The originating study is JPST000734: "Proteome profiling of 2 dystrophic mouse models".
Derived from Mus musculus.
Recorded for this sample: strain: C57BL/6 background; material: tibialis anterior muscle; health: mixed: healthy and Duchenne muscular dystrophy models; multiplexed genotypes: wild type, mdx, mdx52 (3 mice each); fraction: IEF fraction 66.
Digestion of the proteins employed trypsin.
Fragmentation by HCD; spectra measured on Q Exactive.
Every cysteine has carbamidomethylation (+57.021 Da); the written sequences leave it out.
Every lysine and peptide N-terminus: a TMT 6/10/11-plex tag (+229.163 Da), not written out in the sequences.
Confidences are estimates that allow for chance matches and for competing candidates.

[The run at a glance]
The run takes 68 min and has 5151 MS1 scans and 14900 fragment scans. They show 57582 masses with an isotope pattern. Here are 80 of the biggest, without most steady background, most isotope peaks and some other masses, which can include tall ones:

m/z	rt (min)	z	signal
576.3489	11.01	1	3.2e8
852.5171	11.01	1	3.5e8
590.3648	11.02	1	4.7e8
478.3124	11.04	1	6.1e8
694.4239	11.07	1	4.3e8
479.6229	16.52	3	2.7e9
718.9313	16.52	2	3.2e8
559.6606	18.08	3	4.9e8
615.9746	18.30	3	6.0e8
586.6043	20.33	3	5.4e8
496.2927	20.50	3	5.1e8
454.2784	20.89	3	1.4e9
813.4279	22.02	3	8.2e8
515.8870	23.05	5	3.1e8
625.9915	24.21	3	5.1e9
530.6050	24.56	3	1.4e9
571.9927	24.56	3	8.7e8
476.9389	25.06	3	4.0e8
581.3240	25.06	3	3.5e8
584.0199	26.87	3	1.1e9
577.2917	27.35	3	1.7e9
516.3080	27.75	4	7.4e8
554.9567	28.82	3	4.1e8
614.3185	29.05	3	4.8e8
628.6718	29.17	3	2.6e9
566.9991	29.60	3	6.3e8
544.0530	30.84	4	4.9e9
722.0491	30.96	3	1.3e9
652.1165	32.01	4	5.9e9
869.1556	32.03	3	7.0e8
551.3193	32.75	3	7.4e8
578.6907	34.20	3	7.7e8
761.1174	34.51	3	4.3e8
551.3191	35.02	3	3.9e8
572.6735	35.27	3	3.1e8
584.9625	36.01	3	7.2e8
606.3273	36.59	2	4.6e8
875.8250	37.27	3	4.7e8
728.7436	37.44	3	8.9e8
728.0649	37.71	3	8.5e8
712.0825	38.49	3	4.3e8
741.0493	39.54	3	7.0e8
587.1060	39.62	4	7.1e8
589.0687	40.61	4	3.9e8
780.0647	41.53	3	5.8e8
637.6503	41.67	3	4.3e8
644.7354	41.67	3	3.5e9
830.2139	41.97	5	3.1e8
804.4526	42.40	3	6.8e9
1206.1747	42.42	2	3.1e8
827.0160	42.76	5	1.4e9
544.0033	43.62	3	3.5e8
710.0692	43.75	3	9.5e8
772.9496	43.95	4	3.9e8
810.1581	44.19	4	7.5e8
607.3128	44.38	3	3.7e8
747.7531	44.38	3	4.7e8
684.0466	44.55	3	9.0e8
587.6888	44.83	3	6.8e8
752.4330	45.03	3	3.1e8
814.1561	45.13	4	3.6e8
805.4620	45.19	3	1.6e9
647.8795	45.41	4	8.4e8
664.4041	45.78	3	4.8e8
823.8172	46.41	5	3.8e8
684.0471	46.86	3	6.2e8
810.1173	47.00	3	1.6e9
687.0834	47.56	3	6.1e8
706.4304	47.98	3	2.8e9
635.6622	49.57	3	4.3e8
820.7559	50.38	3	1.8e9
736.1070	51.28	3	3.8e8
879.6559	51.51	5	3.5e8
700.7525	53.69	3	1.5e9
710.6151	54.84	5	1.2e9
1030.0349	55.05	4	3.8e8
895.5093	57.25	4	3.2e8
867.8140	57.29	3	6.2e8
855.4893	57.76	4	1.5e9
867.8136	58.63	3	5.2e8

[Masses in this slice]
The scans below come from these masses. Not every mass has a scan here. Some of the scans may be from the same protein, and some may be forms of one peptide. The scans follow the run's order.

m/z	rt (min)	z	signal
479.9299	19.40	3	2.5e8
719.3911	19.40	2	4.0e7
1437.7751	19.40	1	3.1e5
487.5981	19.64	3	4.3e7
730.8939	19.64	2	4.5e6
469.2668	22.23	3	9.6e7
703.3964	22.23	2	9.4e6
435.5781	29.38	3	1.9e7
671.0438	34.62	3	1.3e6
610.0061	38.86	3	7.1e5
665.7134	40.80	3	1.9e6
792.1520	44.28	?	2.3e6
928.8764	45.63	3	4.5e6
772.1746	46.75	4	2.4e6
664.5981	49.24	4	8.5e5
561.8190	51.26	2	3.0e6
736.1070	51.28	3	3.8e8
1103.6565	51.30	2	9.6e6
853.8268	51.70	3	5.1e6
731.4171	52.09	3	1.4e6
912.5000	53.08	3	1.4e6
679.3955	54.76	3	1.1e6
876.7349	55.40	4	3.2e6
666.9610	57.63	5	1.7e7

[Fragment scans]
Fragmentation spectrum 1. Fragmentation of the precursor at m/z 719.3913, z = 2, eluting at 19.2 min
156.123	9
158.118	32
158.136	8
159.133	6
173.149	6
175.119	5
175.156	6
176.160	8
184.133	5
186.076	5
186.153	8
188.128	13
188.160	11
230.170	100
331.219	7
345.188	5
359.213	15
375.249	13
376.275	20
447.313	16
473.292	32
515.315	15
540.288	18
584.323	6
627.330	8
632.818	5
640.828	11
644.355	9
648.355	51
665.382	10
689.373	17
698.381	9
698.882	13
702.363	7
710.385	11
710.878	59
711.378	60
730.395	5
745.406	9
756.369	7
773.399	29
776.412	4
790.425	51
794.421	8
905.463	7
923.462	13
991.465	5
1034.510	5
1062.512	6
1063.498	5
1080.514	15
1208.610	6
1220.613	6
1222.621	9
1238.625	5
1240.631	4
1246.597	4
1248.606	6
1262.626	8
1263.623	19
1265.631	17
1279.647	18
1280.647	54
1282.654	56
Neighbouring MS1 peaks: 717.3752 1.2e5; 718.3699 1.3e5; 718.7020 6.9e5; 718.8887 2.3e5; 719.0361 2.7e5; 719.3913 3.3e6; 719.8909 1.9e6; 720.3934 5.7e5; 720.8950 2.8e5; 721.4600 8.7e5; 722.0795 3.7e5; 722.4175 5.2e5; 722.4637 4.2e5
Peak annotations: 376.275 y1, 447.313 y2, 665.382 y3, 794.421 y4, 923.462 y5, 540.288 y6^2, 359.213 b1, 515.315 b2, 644.355 b3, 773.399 b4, 991.465 b5, 1062.512 b6, 648.355 y3-17, 776.412 y4-18, 905.463 y5-18, 627.330 b3-17, 756.369 b4-17, 331.219 a1, 745.406 a4, 1034.510 a6, 710.385 parent-18^2, 710.878 parent-17^2, 230.170 tag ion, 711.378 parent-17^2+i
Best match: EREEW[+31.9898]AK [highly likely, 90%]
Protein: Cytochrome b-c1 complex subunit 7 (Uqcrb, Q9D855)

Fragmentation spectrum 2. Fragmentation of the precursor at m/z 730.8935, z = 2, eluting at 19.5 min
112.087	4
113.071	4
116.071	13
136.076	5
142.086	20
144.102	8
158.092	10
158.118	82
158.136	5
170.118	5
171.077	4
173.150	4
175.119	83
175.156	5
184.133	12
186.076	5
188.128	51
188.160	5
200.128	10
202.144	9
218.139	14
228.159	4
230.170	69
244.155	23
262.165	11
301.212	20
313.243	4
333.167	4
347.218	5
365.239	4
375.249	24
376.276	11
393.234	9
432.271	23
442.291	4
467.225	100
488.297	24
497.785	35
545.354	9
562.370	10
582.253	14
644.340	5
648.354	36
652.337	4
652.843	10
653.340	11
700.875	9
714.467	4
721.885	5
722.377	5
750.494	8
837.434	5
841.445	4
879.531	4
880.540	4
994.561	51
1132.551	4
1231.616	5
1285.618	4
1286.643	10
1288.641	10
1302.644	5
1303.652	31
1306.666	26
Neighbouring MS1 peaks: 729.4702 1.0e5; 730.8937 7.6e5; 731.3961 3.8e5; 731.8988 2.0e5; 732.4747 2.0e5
Peak annotations: 175.119 y1, 467.225 y3, 582.253 y4, 393.234 b1, 750.494 b2, 879.531 b3, 994.561 b4, 497.785 b4^2, 158.092 y1-17, 365.239 a1, 721.885 parent-18^2, 722.377 parent-17^2, 112.087 R-17 immonium, 136.076 Y immonium, 230.170 tag ion, 880.540 b3+i
Best match: YKEDYER [highly likely, 90%]
Protein: Nebulin-related-anchoring protein (Nrap, Q80XB4)

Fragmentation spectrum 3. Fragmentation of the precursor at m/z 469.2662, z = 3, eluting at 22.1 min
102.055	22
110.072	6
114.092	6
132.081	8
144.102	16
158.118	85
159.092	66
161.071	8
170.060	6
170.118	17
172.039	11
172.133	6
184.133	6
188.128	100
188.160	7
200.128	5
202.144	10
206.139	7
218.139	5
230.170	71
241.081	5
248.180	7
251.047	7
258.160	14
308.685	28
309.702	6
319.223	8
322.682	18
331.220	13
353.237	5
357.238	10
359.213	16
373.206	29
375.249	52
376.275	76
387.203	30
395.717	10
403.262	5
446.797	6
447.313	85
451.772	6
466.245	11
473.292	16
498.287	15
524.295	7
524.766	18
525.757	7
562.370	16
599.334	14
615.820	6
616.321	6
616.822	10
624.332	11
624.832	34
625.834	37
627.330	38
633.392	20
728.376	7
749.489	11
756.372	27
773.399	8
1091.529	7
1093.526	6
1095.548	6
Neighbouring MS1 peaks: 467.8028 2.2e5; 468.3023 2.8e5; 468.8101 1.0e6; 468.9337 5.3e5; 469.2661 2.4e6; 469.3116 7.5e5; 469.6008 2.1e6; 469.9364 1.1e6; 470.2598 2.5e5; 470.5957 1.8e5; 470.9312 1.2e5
Compared with scan 1, the neutral mass is about 31.99 Da lighter. Recurring here: scan 1's b1, b4, y1 and y2. Moved by the same mass, divided by the ion's charge: that scan's y3 to 633.392, y6^2 to 524.295.
Peak annotations: 376.275 y1, 447.313 y2, 633.392 y3, 524.295 y6^2, 359.213 b1, 258.160 b2^2, 322.682 b3^2, 773.399 b4, 387.203 b4^2, 308.685 y3-17^2, 373.206 y4-17^2, 498.287 b2-17, 627.330 b3-17, 756.372 b4-17, 331.220 a1, 102.055 E immonium, 159.092 W immonium, 230.170 tag ion
Best match: EREEWAK [almost certain, 99%]
Protein: Cytochrome b-c1 complex subunit 7 (Uqcrb, Q9D855)

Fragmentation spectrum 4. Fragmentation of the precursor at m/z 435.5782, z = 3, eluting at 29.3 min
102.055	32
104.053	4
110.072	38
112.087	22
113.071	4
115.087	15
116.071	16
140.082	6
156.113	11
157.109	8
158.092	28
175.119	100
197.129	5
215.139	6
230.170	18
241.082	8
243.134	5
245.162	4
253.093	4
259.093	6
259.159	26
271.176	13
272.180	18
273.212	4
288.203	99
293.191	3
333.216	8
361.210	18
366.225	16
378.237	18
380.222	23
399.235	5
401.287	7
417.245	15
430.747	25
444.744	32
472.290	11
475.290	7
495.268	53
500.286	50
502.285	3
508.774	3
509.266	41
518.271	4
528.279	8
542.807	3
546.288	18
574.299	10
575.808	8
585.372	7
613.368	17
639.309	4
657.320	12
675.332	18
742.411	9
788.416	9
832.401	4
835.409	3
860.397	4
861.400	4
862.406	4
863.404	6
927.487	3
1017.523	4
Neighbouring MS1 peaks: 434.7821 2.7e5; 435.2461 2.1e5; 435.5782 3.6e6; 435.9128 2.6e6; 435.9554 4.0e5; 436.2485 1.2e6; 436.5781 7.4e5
Peak annotations: 175.119 y1, 288.203 y2, 417.245 y3, 546.288 y4, 675.332 y5, 788.416 y6, 361.210 b1, 259.159 b2^2, 380.222 b4^2, 444.744 b5^2, 1017.523 b6, 509.266 b6^2, 157.109 y1-18, 158.092 y1-17, 271.176 y2-17, 399.235 y3-18, 528.279 y4-18, 657.320 y5-18, 927.487 y7-17, 500.286 b2-17, 613.368 b3-17, 742.411 b4-17, 333.216 a1, 215.139 int. IE-28, 241.082 int. EE-18, 243.134 int. IE, 259.093 int. EE, 102.055 E immonium, 104.053 M immonium, 112.087 R-17 immonium, 230.170 tag ion
Best match: MRIEEEIR [almost certain, 99%]
Protein: Plectin (Plec, Q9QXS1)

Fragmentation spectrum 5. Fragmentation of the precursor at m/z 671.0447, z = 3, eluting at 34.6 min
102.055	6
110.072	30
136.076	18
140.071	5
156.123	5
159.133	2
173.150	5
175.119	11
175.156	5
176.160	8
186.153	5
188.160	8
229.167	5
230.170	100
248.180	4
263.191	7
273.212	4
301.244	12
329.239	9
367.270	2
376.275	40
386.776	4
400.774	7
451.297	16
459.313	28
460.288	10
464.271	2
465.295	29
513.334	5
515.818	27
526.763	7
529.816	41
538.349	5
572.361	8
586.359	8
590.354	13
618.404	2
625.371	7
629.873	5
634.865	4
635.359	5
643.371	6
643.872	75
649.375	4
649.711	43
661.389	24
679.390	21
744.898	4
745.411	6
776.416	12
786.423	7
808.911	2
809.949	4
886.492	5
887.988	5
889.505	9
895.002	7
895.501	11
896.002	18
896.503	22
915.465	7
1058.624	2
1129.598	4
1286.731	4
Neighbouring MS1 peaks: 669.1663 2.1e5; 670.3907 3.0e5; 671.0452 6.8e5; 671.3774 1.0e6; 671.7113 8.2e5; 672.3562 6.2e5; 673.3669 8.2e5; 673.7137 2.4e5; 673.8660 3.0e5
Peak annotations: 376.275 y1, 329.239 b1, 400.774 b3^2, 465.295 b4^2, 1058.624 b5, 529.816 b5^2, 586.359 b6^2, 1286.731 b7, 643.872 b7^2, 679.390 b8^2, 459.313 y2-64, 590.354 y3-64, 661.389 y4-64, 776.416 y5-64, 889.505 y6-64, 634.865 b7-18^2, 635.359 b7-17^2, 301.244 a1, 649.711 parent-64^3, 102.055 E immonium, 230.170 tag ion
Best match: VKNEELDAMM[+15.9949]K [about even, 50%]; alternatively VKNEELDAM[+15.9949]MK [about even, 50%]
The fragments leave the site open.
Protein: Myosin regulatory light chain 11 (Myl11, P97457)

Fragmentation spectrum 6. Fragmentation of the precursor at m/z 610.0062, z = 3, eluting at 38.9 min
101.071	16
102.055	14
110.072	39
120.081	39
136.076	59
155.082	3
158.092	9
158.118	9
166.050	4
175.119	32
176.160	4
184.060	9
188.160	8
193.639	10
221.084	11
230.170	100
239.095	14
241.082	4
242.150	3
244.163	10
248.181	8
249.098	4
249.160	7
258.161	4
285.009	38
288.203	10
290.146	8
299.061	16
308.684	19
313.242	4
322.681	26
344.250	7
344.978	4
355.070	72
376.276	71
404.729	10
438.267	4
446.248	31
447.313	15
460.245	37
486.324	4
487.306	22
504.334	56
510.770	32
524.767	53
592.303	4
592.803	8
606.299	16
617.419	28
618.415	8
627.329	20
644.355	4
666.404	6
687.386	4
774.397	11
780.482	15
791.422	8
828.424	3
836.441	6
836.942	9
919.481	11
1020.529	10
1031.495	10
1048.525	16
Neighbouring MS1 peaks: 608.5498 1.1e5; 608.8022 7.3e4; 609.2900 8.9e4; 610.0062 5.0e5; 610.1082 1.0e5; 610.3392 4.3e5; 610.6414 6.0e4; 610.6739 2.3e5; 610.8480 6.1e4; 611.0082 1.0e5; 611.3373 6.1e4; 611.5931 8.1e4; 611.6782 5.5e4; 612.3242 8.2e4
Peak annotations: 376.276 y1, 504.334 y2, 617.419 y3, 780.482 y4, 193.639 b1^2, 258.161 b2^2, 644.355 b3, 322.681 b3^2, 791.422 b4, 919.481 b5, 460.245 b5^2, 1048.525 b6, 524.767 b6^2, 606.299 b7^2, 486.324 y2-18, 487.306 y2-17, 627.329 b3-17, 774.397 b4-17, 1031.495 b6-17, 1020.529 a6, 242.150 int. LQ, 101.071 Q immonium, 102.055 E immonium, 120.081 F immonium, 136.076 Y immonium, 230.170 tag ion
Best match: REEFQEYLQK [almost certain, 99%]
Protein: Sorting nexin-14 (Snx14, Q8BHY8)

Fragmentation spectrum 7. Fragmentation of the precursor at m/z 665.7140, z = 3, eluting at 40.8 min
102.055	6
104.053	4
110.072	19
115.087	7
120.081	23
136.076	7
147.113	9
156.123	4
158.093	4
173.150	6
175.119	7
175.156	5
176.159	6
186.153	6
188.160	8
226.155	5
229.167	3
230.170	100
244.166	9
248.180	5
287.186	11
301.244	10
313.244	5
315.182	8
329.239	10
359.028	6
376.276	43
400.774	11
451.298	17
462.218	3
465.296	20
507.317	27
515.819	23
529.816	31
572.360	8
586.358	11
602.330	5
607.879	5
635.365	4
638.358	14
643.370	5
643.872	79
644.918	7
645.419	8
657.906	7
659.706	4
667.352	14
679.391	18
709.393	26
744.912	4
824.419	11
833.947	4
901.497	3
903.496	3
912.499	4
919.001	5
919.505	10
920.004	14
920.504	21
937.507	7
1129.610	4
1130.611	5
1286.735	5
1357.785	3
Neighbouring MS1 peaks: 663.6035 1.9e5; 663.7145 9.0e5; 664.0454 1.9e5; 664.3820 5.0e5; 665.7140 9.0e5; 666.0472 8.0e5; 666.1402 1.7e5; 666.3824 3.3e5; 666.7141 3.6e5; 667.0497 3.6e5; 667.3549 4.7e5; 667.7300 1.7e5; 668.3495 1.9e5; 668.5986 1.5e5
Peak annotations: 376.276 y1, 507.317 y2, 638.358 y3, 709.393 y4, 824.419 y5, 937.507 y6, 833.947 y10^2, 329.239 b1, 400.774 b3^2, 465.296 b4^2, 529.816 b5^2, 586.358 b6^2, 1286.735 b7, 643.872 b7^2, 1357.785 b8, 679.391 b8^2, 744.912 b9^2, 635.365 b7-17^2, 301.244 a1, 659.706 parent-18^3, 102.055 E immonium, 104.053 M immonium, 230.170 tag ion
Best match: VKNEELDAMMK [almost certain, 99%]
Protein: Myosin regulatory light chain 11 (Myl11, P97457)

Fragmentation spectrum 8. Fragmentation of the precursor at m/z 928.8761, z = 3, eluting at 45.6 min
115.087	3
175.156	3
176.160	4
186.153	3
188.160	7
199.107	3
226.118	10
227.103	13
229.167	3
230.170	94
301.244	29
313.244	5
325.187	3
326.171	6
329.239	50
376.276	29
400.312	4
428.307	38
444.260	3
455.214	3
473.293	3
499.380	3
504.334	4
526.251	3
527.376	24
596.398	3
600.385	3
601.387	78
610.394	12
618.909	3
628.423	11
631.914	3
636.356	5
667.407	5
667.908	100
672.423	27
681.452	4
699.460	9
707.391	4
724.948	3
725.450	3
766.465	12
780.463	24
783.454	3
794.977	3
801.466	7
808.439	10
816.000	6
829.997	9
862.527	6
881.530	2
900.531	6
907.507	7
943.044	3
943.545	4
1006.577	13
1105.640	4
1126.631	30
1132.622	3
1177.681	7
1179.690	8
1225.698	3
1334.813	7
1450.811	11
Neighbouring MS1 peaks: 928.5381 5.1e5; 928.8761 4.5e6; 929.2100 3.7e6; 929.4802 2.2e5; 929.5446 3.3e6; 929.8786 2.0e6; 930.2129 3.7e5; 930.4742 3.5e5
Peak annotations: 376.276 y1, 504.334 y2, 601.387 y3, 672.423 y4, 801.466 y5, 900.531 y6, 1126.631 y8, 1225.698 y9, 1450.811 y11, 329.239 b1, 428.307 b2, 527.376 b3, 628.423 b4, 699.460 b5, 862.527 b6, 610.394 b7^2, 1334.813 b8, 667.908 b8^2, 780.463 b10^2, 829.997 b11^2, 943.044 b13^2, 783.454 y5-18, 681.452 b5-18, 1132.622 b17-17^2, 301.244 a1, 400.312 a2, 499.380 a3, 199.107 int. PE-28, 226.118 int. PQ, 227.103 int. PE, 325.187 int. PQV, 326.171 int. VPE, 455.214 int. PEVE, 473.293 int. KD, 526.251 int. PEVEA, 636.356 int. YKD, 707.391 int. AYKD, 230.170 tag ion, 943.545 b13^2+i
Best match: VVVTAYKDPQVPEVEAPQK [almost certain, 99%]
Protein: Microtubule-associated protein (Map4, A0A0G2JFH2)

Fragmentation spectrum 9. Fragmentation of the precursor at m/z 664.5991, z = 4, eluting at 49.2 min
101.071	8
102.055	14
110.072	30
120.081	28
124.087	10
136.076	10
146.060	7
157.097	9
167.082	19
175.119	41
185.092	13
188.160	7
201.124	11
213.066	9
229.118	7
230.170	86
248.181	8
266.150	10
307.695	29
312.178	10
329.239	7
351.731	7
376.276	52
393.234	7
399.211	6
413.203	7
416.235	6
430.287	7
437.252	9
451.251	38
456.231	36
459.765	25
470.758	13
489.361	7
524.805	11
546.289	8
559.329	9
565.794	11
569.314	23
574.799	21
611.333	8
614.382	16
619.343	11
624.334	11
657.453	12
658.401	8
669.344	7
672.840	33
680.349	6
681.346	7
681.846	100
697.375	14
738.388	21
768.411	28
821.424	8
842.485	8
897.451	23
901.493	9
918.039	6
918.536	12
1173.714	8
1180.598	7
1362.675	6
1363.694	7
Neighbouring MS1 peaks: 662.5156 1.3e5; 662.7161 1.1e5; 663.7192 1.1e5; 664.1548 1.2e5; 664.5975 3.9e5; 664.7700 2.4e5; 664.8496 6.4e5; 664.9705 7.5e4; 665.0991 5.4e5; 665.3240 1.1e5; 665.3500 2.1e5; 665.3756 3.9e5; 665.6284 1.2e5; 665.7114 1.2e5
Peak annotations: 175.119 y1, 312.178 y2, 399.211 y3, 456.231 y4, 569.314 y5, 697.375 y6, 768.411 y7, 897.451 y8, 1180.598 y11, 614.382 b3, 307.695 b3^2, 901.493 b6, 451.251 b6^2, 546.289 b7^2, 574.799 b8^2, 624.334 b9^2, 1362.675 b10, 681.846 b10^2, 738.388 b11^2, 680.349 y6-17, 565.794 b8-18^2, 672.840 b10-18^2, 821.424 b13-18^2, 157.097 int. GV, 167.082 int. PS-18, 185.092 int. PS, 201.124 int. ID-28, 229.118 int. ID, 413.203 int. DLPS, 101.071 Q immonium, 102.055 E immonium, 110.072 H immonium, 230.170 tag ion
Best match: RIDSAEW[+3.9949]GVDLPSVEAQLGSHR [highly likely, 90%]
Protein: Plectin (Plec, Q9QXS1)

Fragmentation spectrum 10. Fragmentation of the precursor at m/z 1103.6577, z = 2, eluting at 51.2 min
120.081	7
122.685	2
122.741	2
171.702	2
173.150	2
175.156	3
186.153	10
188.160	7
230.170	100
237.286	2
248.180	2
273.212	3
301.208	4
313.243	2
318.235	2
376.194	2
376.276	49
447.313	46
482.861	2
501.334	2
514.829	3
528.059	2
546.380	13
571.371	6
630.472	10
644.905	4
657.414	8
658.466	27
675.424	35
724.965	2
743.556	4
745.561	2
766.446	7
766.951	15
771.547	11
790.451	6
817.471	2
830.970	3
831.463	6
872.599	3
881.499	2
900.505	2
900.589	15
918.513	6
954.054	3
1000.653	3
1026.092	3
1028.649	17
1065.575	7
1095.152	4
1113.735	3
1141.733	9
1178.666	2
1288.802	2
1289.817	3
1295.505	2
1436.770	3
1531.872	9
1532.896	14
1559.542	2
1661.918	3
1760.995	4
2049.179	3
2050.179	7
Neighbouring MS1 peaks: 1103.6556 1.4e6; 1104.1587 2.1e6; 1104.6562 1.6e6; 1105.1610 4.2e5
Peak annotations: 376.276 y1, 447.313 y2, 546.380 y3, 675.424 y4, 790.451 y5, 918.513 y6, 1065.575 y7, 1178.666 y8, 301.208 b1, 658.466 b2, 771.547 b3, 900.589 b4, 1028.649 b5, 1141.733 b6, 571.371 b6^2, 1288.802 b7, 644.905 b7^2, 766.446 b9^2, 830.970 b10^2, 657.414 y4-18, 900.505 y6-18, 273.212 a1, 630.472 a2, 743.556 a3, 872.599 a4, 1000.653 a5, 1113.735 a6, 1095.152 parent-17^2, 120.081 F immonium, 230.170 tag ion
Best match: AKLEQLFQDEVAK [almost certain, 99%]
Protein: Plectin (Plec, Q9QXS1)

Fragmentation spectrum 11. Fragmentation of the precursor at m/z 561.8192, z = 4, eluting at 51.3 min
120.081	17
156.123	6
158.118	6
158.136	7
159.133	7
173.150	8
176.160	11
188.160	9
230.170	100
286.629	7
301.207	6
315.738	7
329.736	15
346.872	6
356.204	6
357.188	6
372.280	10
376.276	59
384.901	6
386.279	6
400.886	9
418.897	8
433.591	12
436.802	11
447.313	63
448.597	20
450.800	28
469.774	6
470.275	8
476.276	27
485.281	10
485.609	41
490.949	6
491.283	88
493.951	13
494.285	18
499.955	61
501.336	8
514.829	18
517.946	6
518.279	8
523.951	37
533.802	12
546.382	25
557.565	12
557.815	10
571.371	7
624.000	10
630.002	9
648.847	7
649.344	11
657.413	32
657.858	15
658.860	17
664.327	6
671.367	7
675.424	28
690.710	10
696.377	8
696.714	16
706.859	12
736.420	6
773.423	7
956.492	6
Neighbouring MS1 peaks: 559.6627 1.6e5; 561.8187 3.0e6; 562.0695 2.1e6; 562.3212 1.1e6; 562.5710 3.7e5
Relative to scan 10, the neutral mass is about 37.95 Da heavier. Shared peaks include that scan's b1, y1, y2, y3 and y4.
Peak annotations: 376.276 y1, 447.313 y2, 546.382 y3, 675.424 y4, 301.207 b1, 329.736 b2^2, 386.279 b3^2, 469.774 b4^2, 533.802 b5^2, 657.413 y4-18, 773.423 y5-17, 557.565 parent-17^4, 120.081 F immonium, 230.170 tag ion, 557.815 parent-17^4+i
Best match: AKLEQLFQDEVAK with a calcium ion in place of two protons (+37.947 Da) (unlocalised) [highly likely, 90%]
Protein: Plectin (Plec, Q9QXS1)

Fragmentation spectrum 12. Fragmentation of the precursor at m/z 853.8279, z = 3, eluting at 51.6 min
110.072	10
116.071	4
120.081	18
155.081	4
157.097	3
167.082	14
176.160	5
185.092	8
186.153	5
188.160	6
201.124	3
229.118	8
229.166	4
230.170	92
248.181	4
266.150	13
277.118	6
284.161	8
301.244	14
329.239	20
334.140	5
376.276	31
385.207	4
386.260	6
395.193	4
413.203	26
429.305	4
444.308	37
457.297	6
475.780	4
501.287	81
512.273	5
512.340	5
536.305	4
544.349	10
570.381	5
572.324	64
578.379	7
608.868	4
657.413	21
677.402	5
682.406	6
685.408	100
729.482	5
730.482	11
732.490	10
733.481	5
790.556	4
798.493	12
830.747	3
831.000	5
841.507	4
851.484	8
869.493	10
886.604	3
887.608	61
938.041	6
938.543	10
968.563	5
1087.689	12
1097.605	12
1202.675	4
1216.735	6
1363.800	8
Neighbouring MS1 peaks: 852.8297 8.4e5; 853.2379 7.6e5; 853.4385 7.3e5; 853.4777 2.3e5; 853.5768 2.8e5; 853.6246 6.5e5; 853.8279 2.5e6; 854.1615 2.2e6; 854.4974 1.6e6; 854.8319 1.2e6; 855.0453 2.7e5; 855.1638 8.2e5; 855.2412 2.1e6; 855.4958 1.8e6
Peak annotations: 376.276 y1, 790.556 y3, 887.608 y4, 444.308 y4^2, 1087.689 y6, 544.349 y6^2, 1216.735 y7, 608.868 y7^2, 1363.800 y8, 682.406 y8^2, 938.041 y13^2, 329.239 b1, 386.260 b2, 501.287 b3, 572.324 b4, 685.408 b5, 869.493 b7, 968.563 b8, 1097.605 b9, 851.484 b7-18, 301.244 a1, 657.413 a5, 155.081 int. PG, 157.097 int. PS-28, 167.082 int. PS-18, 185.092 int. PS, 201.124 int. VE-28, 229.118 int. VE, 266.150 int. PSV-18, 277.118 int. FE, 284.161 int. PSV, 334.140 int. FEG, 413.203 int. PSVE, 512.273 int. PSVEV, 512.340 int. PGK, 120.081 F immonium, 230.170 tag ion, 938.543 y13^2+i
Best match: VGDAIPSVEVFEGE[+14.0157]PGKK [highly likely, 90%]
Protein: Peroxiredoxin-5, mitochondrial (Prdx5, P99029)

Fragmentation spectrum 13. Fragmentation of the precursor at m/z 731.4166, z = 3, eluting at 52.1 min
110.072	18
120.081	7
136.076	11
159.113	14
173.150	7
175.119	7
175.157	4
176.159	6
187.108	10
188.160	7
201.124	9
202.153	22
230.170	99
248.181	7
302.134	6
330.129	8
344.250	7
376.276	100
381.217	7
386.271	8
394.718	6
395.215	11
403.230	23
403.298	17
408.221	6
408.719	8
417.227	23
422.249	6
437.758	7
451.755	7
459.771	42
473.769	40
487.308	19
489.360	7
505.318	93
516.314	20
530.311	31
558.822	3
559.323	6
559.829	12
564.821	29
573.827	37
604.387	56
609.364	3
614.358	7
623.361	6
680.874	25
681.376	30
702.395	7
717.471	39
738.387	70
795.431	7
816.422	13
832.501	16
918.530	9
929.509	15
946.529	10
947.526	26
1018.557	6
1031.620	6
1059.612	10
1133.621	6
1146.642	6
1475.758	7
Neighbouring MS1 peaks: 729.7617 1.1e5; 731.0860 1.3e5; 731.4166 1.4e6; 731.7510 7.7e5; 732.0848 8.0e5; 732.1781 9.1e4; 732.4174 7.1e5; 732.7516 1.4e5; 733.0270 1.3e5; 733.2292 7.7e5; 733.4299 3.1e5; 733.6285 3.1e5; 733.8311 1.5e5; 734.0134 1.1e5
Peak annotations: 376.276 y1, 505.318 y2, 604.387 y3, 717.471 y4, 832.501 y5, 947.526 y6, 1133.621 y8, 386.271 b1, 417.227 b4^2, 946.529 b5, 473.769 b5^2, 1059.612 b6, 530.311 b6^2, 1146.642 b7, 573.827 b7^2, 623.361 b8^2, 680.874 b9^2, 1475.758 b10, 738.387 b10^2, 487.308 y2-18, 816.422 b4-17, 408.221 b4-18^2, 929.509 b5-17, 564.821 b7-18^2, 614.358 b8-18^2, 918.530 a5, 1031.620 a6, 159.113 int. SV-28, 187.108 int. SV, 201.124 int. LS, 302.134 int. SVD, 330.129 int. VDD, 230.170 tag ion, 681.376 b9^2+i
Best match: RW[+31.9898]QTLLSVDDLVEK [highly likely, 85%]; alternatively something else [less likely, 15%]
Protein: N-acetylglucosamine-6-sulfatase (Gns, Q8BFR4)

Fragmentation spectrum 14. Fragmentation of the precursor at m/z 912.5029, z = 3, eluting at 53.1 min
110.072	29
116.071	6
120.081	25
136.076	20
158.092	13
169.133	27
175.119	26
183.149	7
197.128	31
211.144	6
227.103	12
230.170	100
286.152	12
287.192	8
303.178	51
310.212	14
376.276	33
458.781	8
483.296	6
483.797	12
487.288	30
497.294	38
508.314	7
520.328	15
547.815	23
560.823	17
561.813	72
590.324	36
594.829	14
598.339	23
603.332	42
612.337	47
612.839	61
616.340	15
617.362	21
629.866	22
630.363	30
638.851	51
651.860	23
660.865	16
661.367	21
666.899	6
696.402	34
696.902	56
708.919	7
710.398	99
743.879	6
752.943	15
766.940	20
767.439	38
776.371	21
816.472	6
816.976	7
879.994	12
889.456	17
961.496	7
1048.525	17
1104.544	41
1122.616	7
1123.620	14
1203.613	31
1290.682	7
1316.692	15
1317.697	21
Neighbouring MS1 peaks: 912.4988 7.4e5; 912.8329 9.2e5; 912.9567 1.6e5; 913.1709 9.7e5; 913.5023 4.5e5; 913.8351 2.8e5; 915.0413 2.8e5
Peak annotations: 175.119 y1, 303.178 y2, 616.340 y5, 776.371 y6, 889.456 y7, 1104.544 y10, 1203.613 y11, 1316.692 y12, 287.192 b1, 497.294 b5^2, 1122.616 b6, 561.813 b6^2, 612.337 b7^2, 660.865 b8^2, 710.398 b9^2, 766.940 b10^2, 816.472 b11^2, 158.092 y1-17, 286.152 y2-17, 603.332 b7-18^2, 651.860 b8-18^2, 879.994 b13-17^2, 169.133 int. PV-28, 197.128 int. PV, 310.212 int. PVI, 136.076 Y immonium, 230.170 tag ion, 612.839 b7^2+i, 661.367 b8^2+i, 816.976 b11^2+i, 1317.697 y12+i
Best match: GYKGEETPVIVGSALCALEQR [almost certain, 99%]
Protein: Elongation factor Tu, mitochondrial (Tufm, Q8BFR5)

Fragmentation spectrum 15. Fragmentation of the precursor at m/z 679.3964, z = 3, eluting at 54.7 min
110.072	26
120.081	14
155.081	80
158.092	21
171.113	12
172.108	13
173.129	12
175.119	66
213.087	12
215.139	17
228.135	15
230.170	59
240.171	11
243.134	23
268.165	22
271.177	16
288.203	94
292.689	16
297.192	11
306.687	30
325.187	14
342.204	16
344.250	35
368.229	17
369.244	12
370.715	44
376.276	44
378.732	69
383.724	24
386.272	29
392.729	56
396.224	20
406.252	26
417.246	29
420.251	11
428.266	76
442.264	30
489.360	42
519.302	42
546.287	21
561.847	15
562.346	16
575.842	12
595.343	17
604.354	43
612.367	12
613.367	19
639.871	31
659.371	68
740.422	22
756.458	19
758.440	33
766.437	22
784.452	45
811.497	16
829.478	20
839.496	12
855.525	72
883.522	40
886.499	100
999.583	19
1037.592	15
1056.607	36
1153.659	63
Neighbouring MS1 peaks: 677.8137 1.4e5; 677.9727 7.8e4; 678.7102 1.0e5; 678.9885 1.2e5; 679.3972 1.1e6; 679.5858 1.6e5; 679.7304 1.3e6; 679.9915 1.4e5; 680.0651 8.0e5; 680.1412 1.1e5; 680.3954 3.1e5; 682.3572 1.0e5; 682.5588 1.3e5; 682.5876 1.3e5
Peak annotations: 175.119 y1, 288.203 y2, 417.246 y3, 546.287 y4, 659.371 y5, 758.440 y6, 829.478 y7, 886.499 y8, 999.583 y9, 1056.607 y10, 1153.659 y11, 386.272 b1, 612.367 b3, 306.687 b3^2, 342.204 b4^2, 784.452 b5, 392.729 b5^2, 883.522 b6, 442.264 b6^2, 1037.592 b8, 519.302 b8^2, 575.842 b9^2, 604.354 b10^2, 639.871 b11^2, 158.092 y1-17, 271.177 y2-17, 370.715 y6-18^2, 595.343 b3-17, 766.437 b5-18, 383.724 b5-18^2, 756.458 a5, 855.525 a6, 155.081 int. PG, 171.113 int. GL, 215.139 int. LE-28, 228.135 int. GLG, 243.134 int. LE, 268.165 int. PGL, 325.187 int. PGLG, 396.224 int. PGLGA, 230.170 tag ion
Best match: RPEATVPGLGAVLEELR [almost certain, 99%]
Protein: Pentraxin-related protein PTX3 (Ptx3, P48759)

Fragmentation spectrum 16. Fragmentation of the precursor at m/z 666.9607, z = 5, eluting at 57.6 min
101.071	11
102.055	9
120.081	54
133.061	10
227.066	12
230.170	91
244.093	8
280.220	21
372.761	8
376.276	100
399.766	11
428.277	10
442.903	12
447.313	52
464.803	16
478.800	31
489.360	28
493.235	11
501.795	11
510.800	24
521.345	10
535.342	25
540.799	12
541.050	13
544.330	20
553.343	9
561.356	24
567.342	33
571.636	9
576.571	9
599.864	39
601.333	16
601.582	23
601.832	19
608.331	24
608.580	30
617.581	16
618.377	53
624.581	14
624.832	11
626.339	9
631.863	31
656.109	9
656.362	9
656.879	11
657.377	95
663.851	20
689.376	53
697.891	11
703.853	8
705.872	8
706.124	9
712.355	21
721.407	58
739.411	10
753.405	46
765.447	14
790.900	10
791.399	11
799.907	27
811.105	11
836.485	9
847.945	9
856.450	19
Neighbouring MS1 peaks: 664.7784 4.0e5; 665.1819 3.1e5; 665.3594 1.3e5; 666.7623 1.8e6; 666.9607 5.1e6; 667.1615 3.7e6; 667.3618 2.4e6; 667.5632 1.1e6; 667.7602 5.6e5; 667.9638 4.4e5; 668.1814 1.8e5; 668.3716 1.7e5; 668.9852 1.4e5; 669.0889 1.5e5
Peak annotations: none
Best match: unknown

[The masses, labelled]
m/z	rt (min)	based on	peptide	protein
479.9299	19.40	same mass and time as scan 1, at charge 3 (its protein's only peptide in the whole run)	EREEW[+31.9898]AK	Uqcrb (rests on one peptide)
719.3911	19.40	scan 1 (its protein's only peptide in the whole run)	EREEW[+31.9898]AK	Uqcrb (rests on one peptide)
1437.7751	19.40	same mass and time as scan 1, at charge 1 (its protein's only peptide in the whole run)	EREEW[+31.9898]AK	Uqcrb (rests on one peptide)
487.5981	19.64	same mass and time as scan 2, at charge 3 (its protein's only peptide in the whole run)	YKEDYER	Nrap (rests on one peptide)
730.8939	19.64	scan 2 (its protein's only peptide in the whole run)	YKEDYER	Nrap (rests on one peptide)
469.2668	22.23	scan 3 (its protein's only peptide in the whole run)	EREEWAK	Uqcrb (rests on one peptide)
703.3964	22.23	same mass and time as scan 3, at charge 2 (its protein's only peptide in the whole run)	EREEWAK	Uqcrb (rests on one peptide)
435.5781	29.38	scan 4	MRIEEEIR	Plec
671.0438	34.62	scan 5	VKNEELDAMM[+15.9949]K (site uncertain)	Myl11
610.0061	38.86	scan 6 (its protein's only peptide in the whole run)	REEFQEYLQK	Snx14 (rests on one peptide)
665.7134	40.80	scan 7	VKNEELDAMMK	Myl11
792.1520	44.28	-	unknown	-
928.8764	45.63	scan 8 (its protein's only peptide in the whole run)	VVVTAYKDPQVPEVEAPQK	Map4 (rests on one peptide)
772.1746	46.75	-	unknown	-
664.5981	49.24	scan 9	RIDSAEW[+3.9949]GVDLPSVEAQLGSHR	Plec
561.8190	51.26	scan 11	AKLEQLFQDEVAK plus a calcium ion in place of two protons (+37.947 Da), site not determined	Plec
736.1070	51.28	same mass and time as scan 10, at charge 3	AKLEQLFQDEVAK	Plec
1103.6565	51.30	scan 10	AKLEQLFQDEVAK	Plec
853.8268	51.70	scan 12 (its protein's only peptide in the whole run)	VGDAIPSVEVFEGE[+14.0157]PGKK	Prdx5 (rests on one peptide)
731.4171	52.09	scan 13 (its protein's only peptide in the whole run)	RW[+31.9898]QTLLSVDDLVEK	Gns (rests on one peptide)
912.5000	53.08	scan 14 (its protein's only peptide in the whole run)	GYKGEETPVIVGSALCALEQR	Tufm (rests on one peptide)
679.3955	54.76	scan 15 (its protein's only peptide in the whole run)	RPEATVPGLGAVLEELR	Ptx3 (rests on one peptide)
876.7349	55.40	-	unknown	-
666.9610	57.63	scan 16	unknown	-

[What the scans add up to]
- Scans 4, 9, 10 and 11: 3 peptides of Plectin (Plec, Q9QXS1). These scans cover residues 683-704, 1593-1600 and 2659-2671 of its 4691 residues.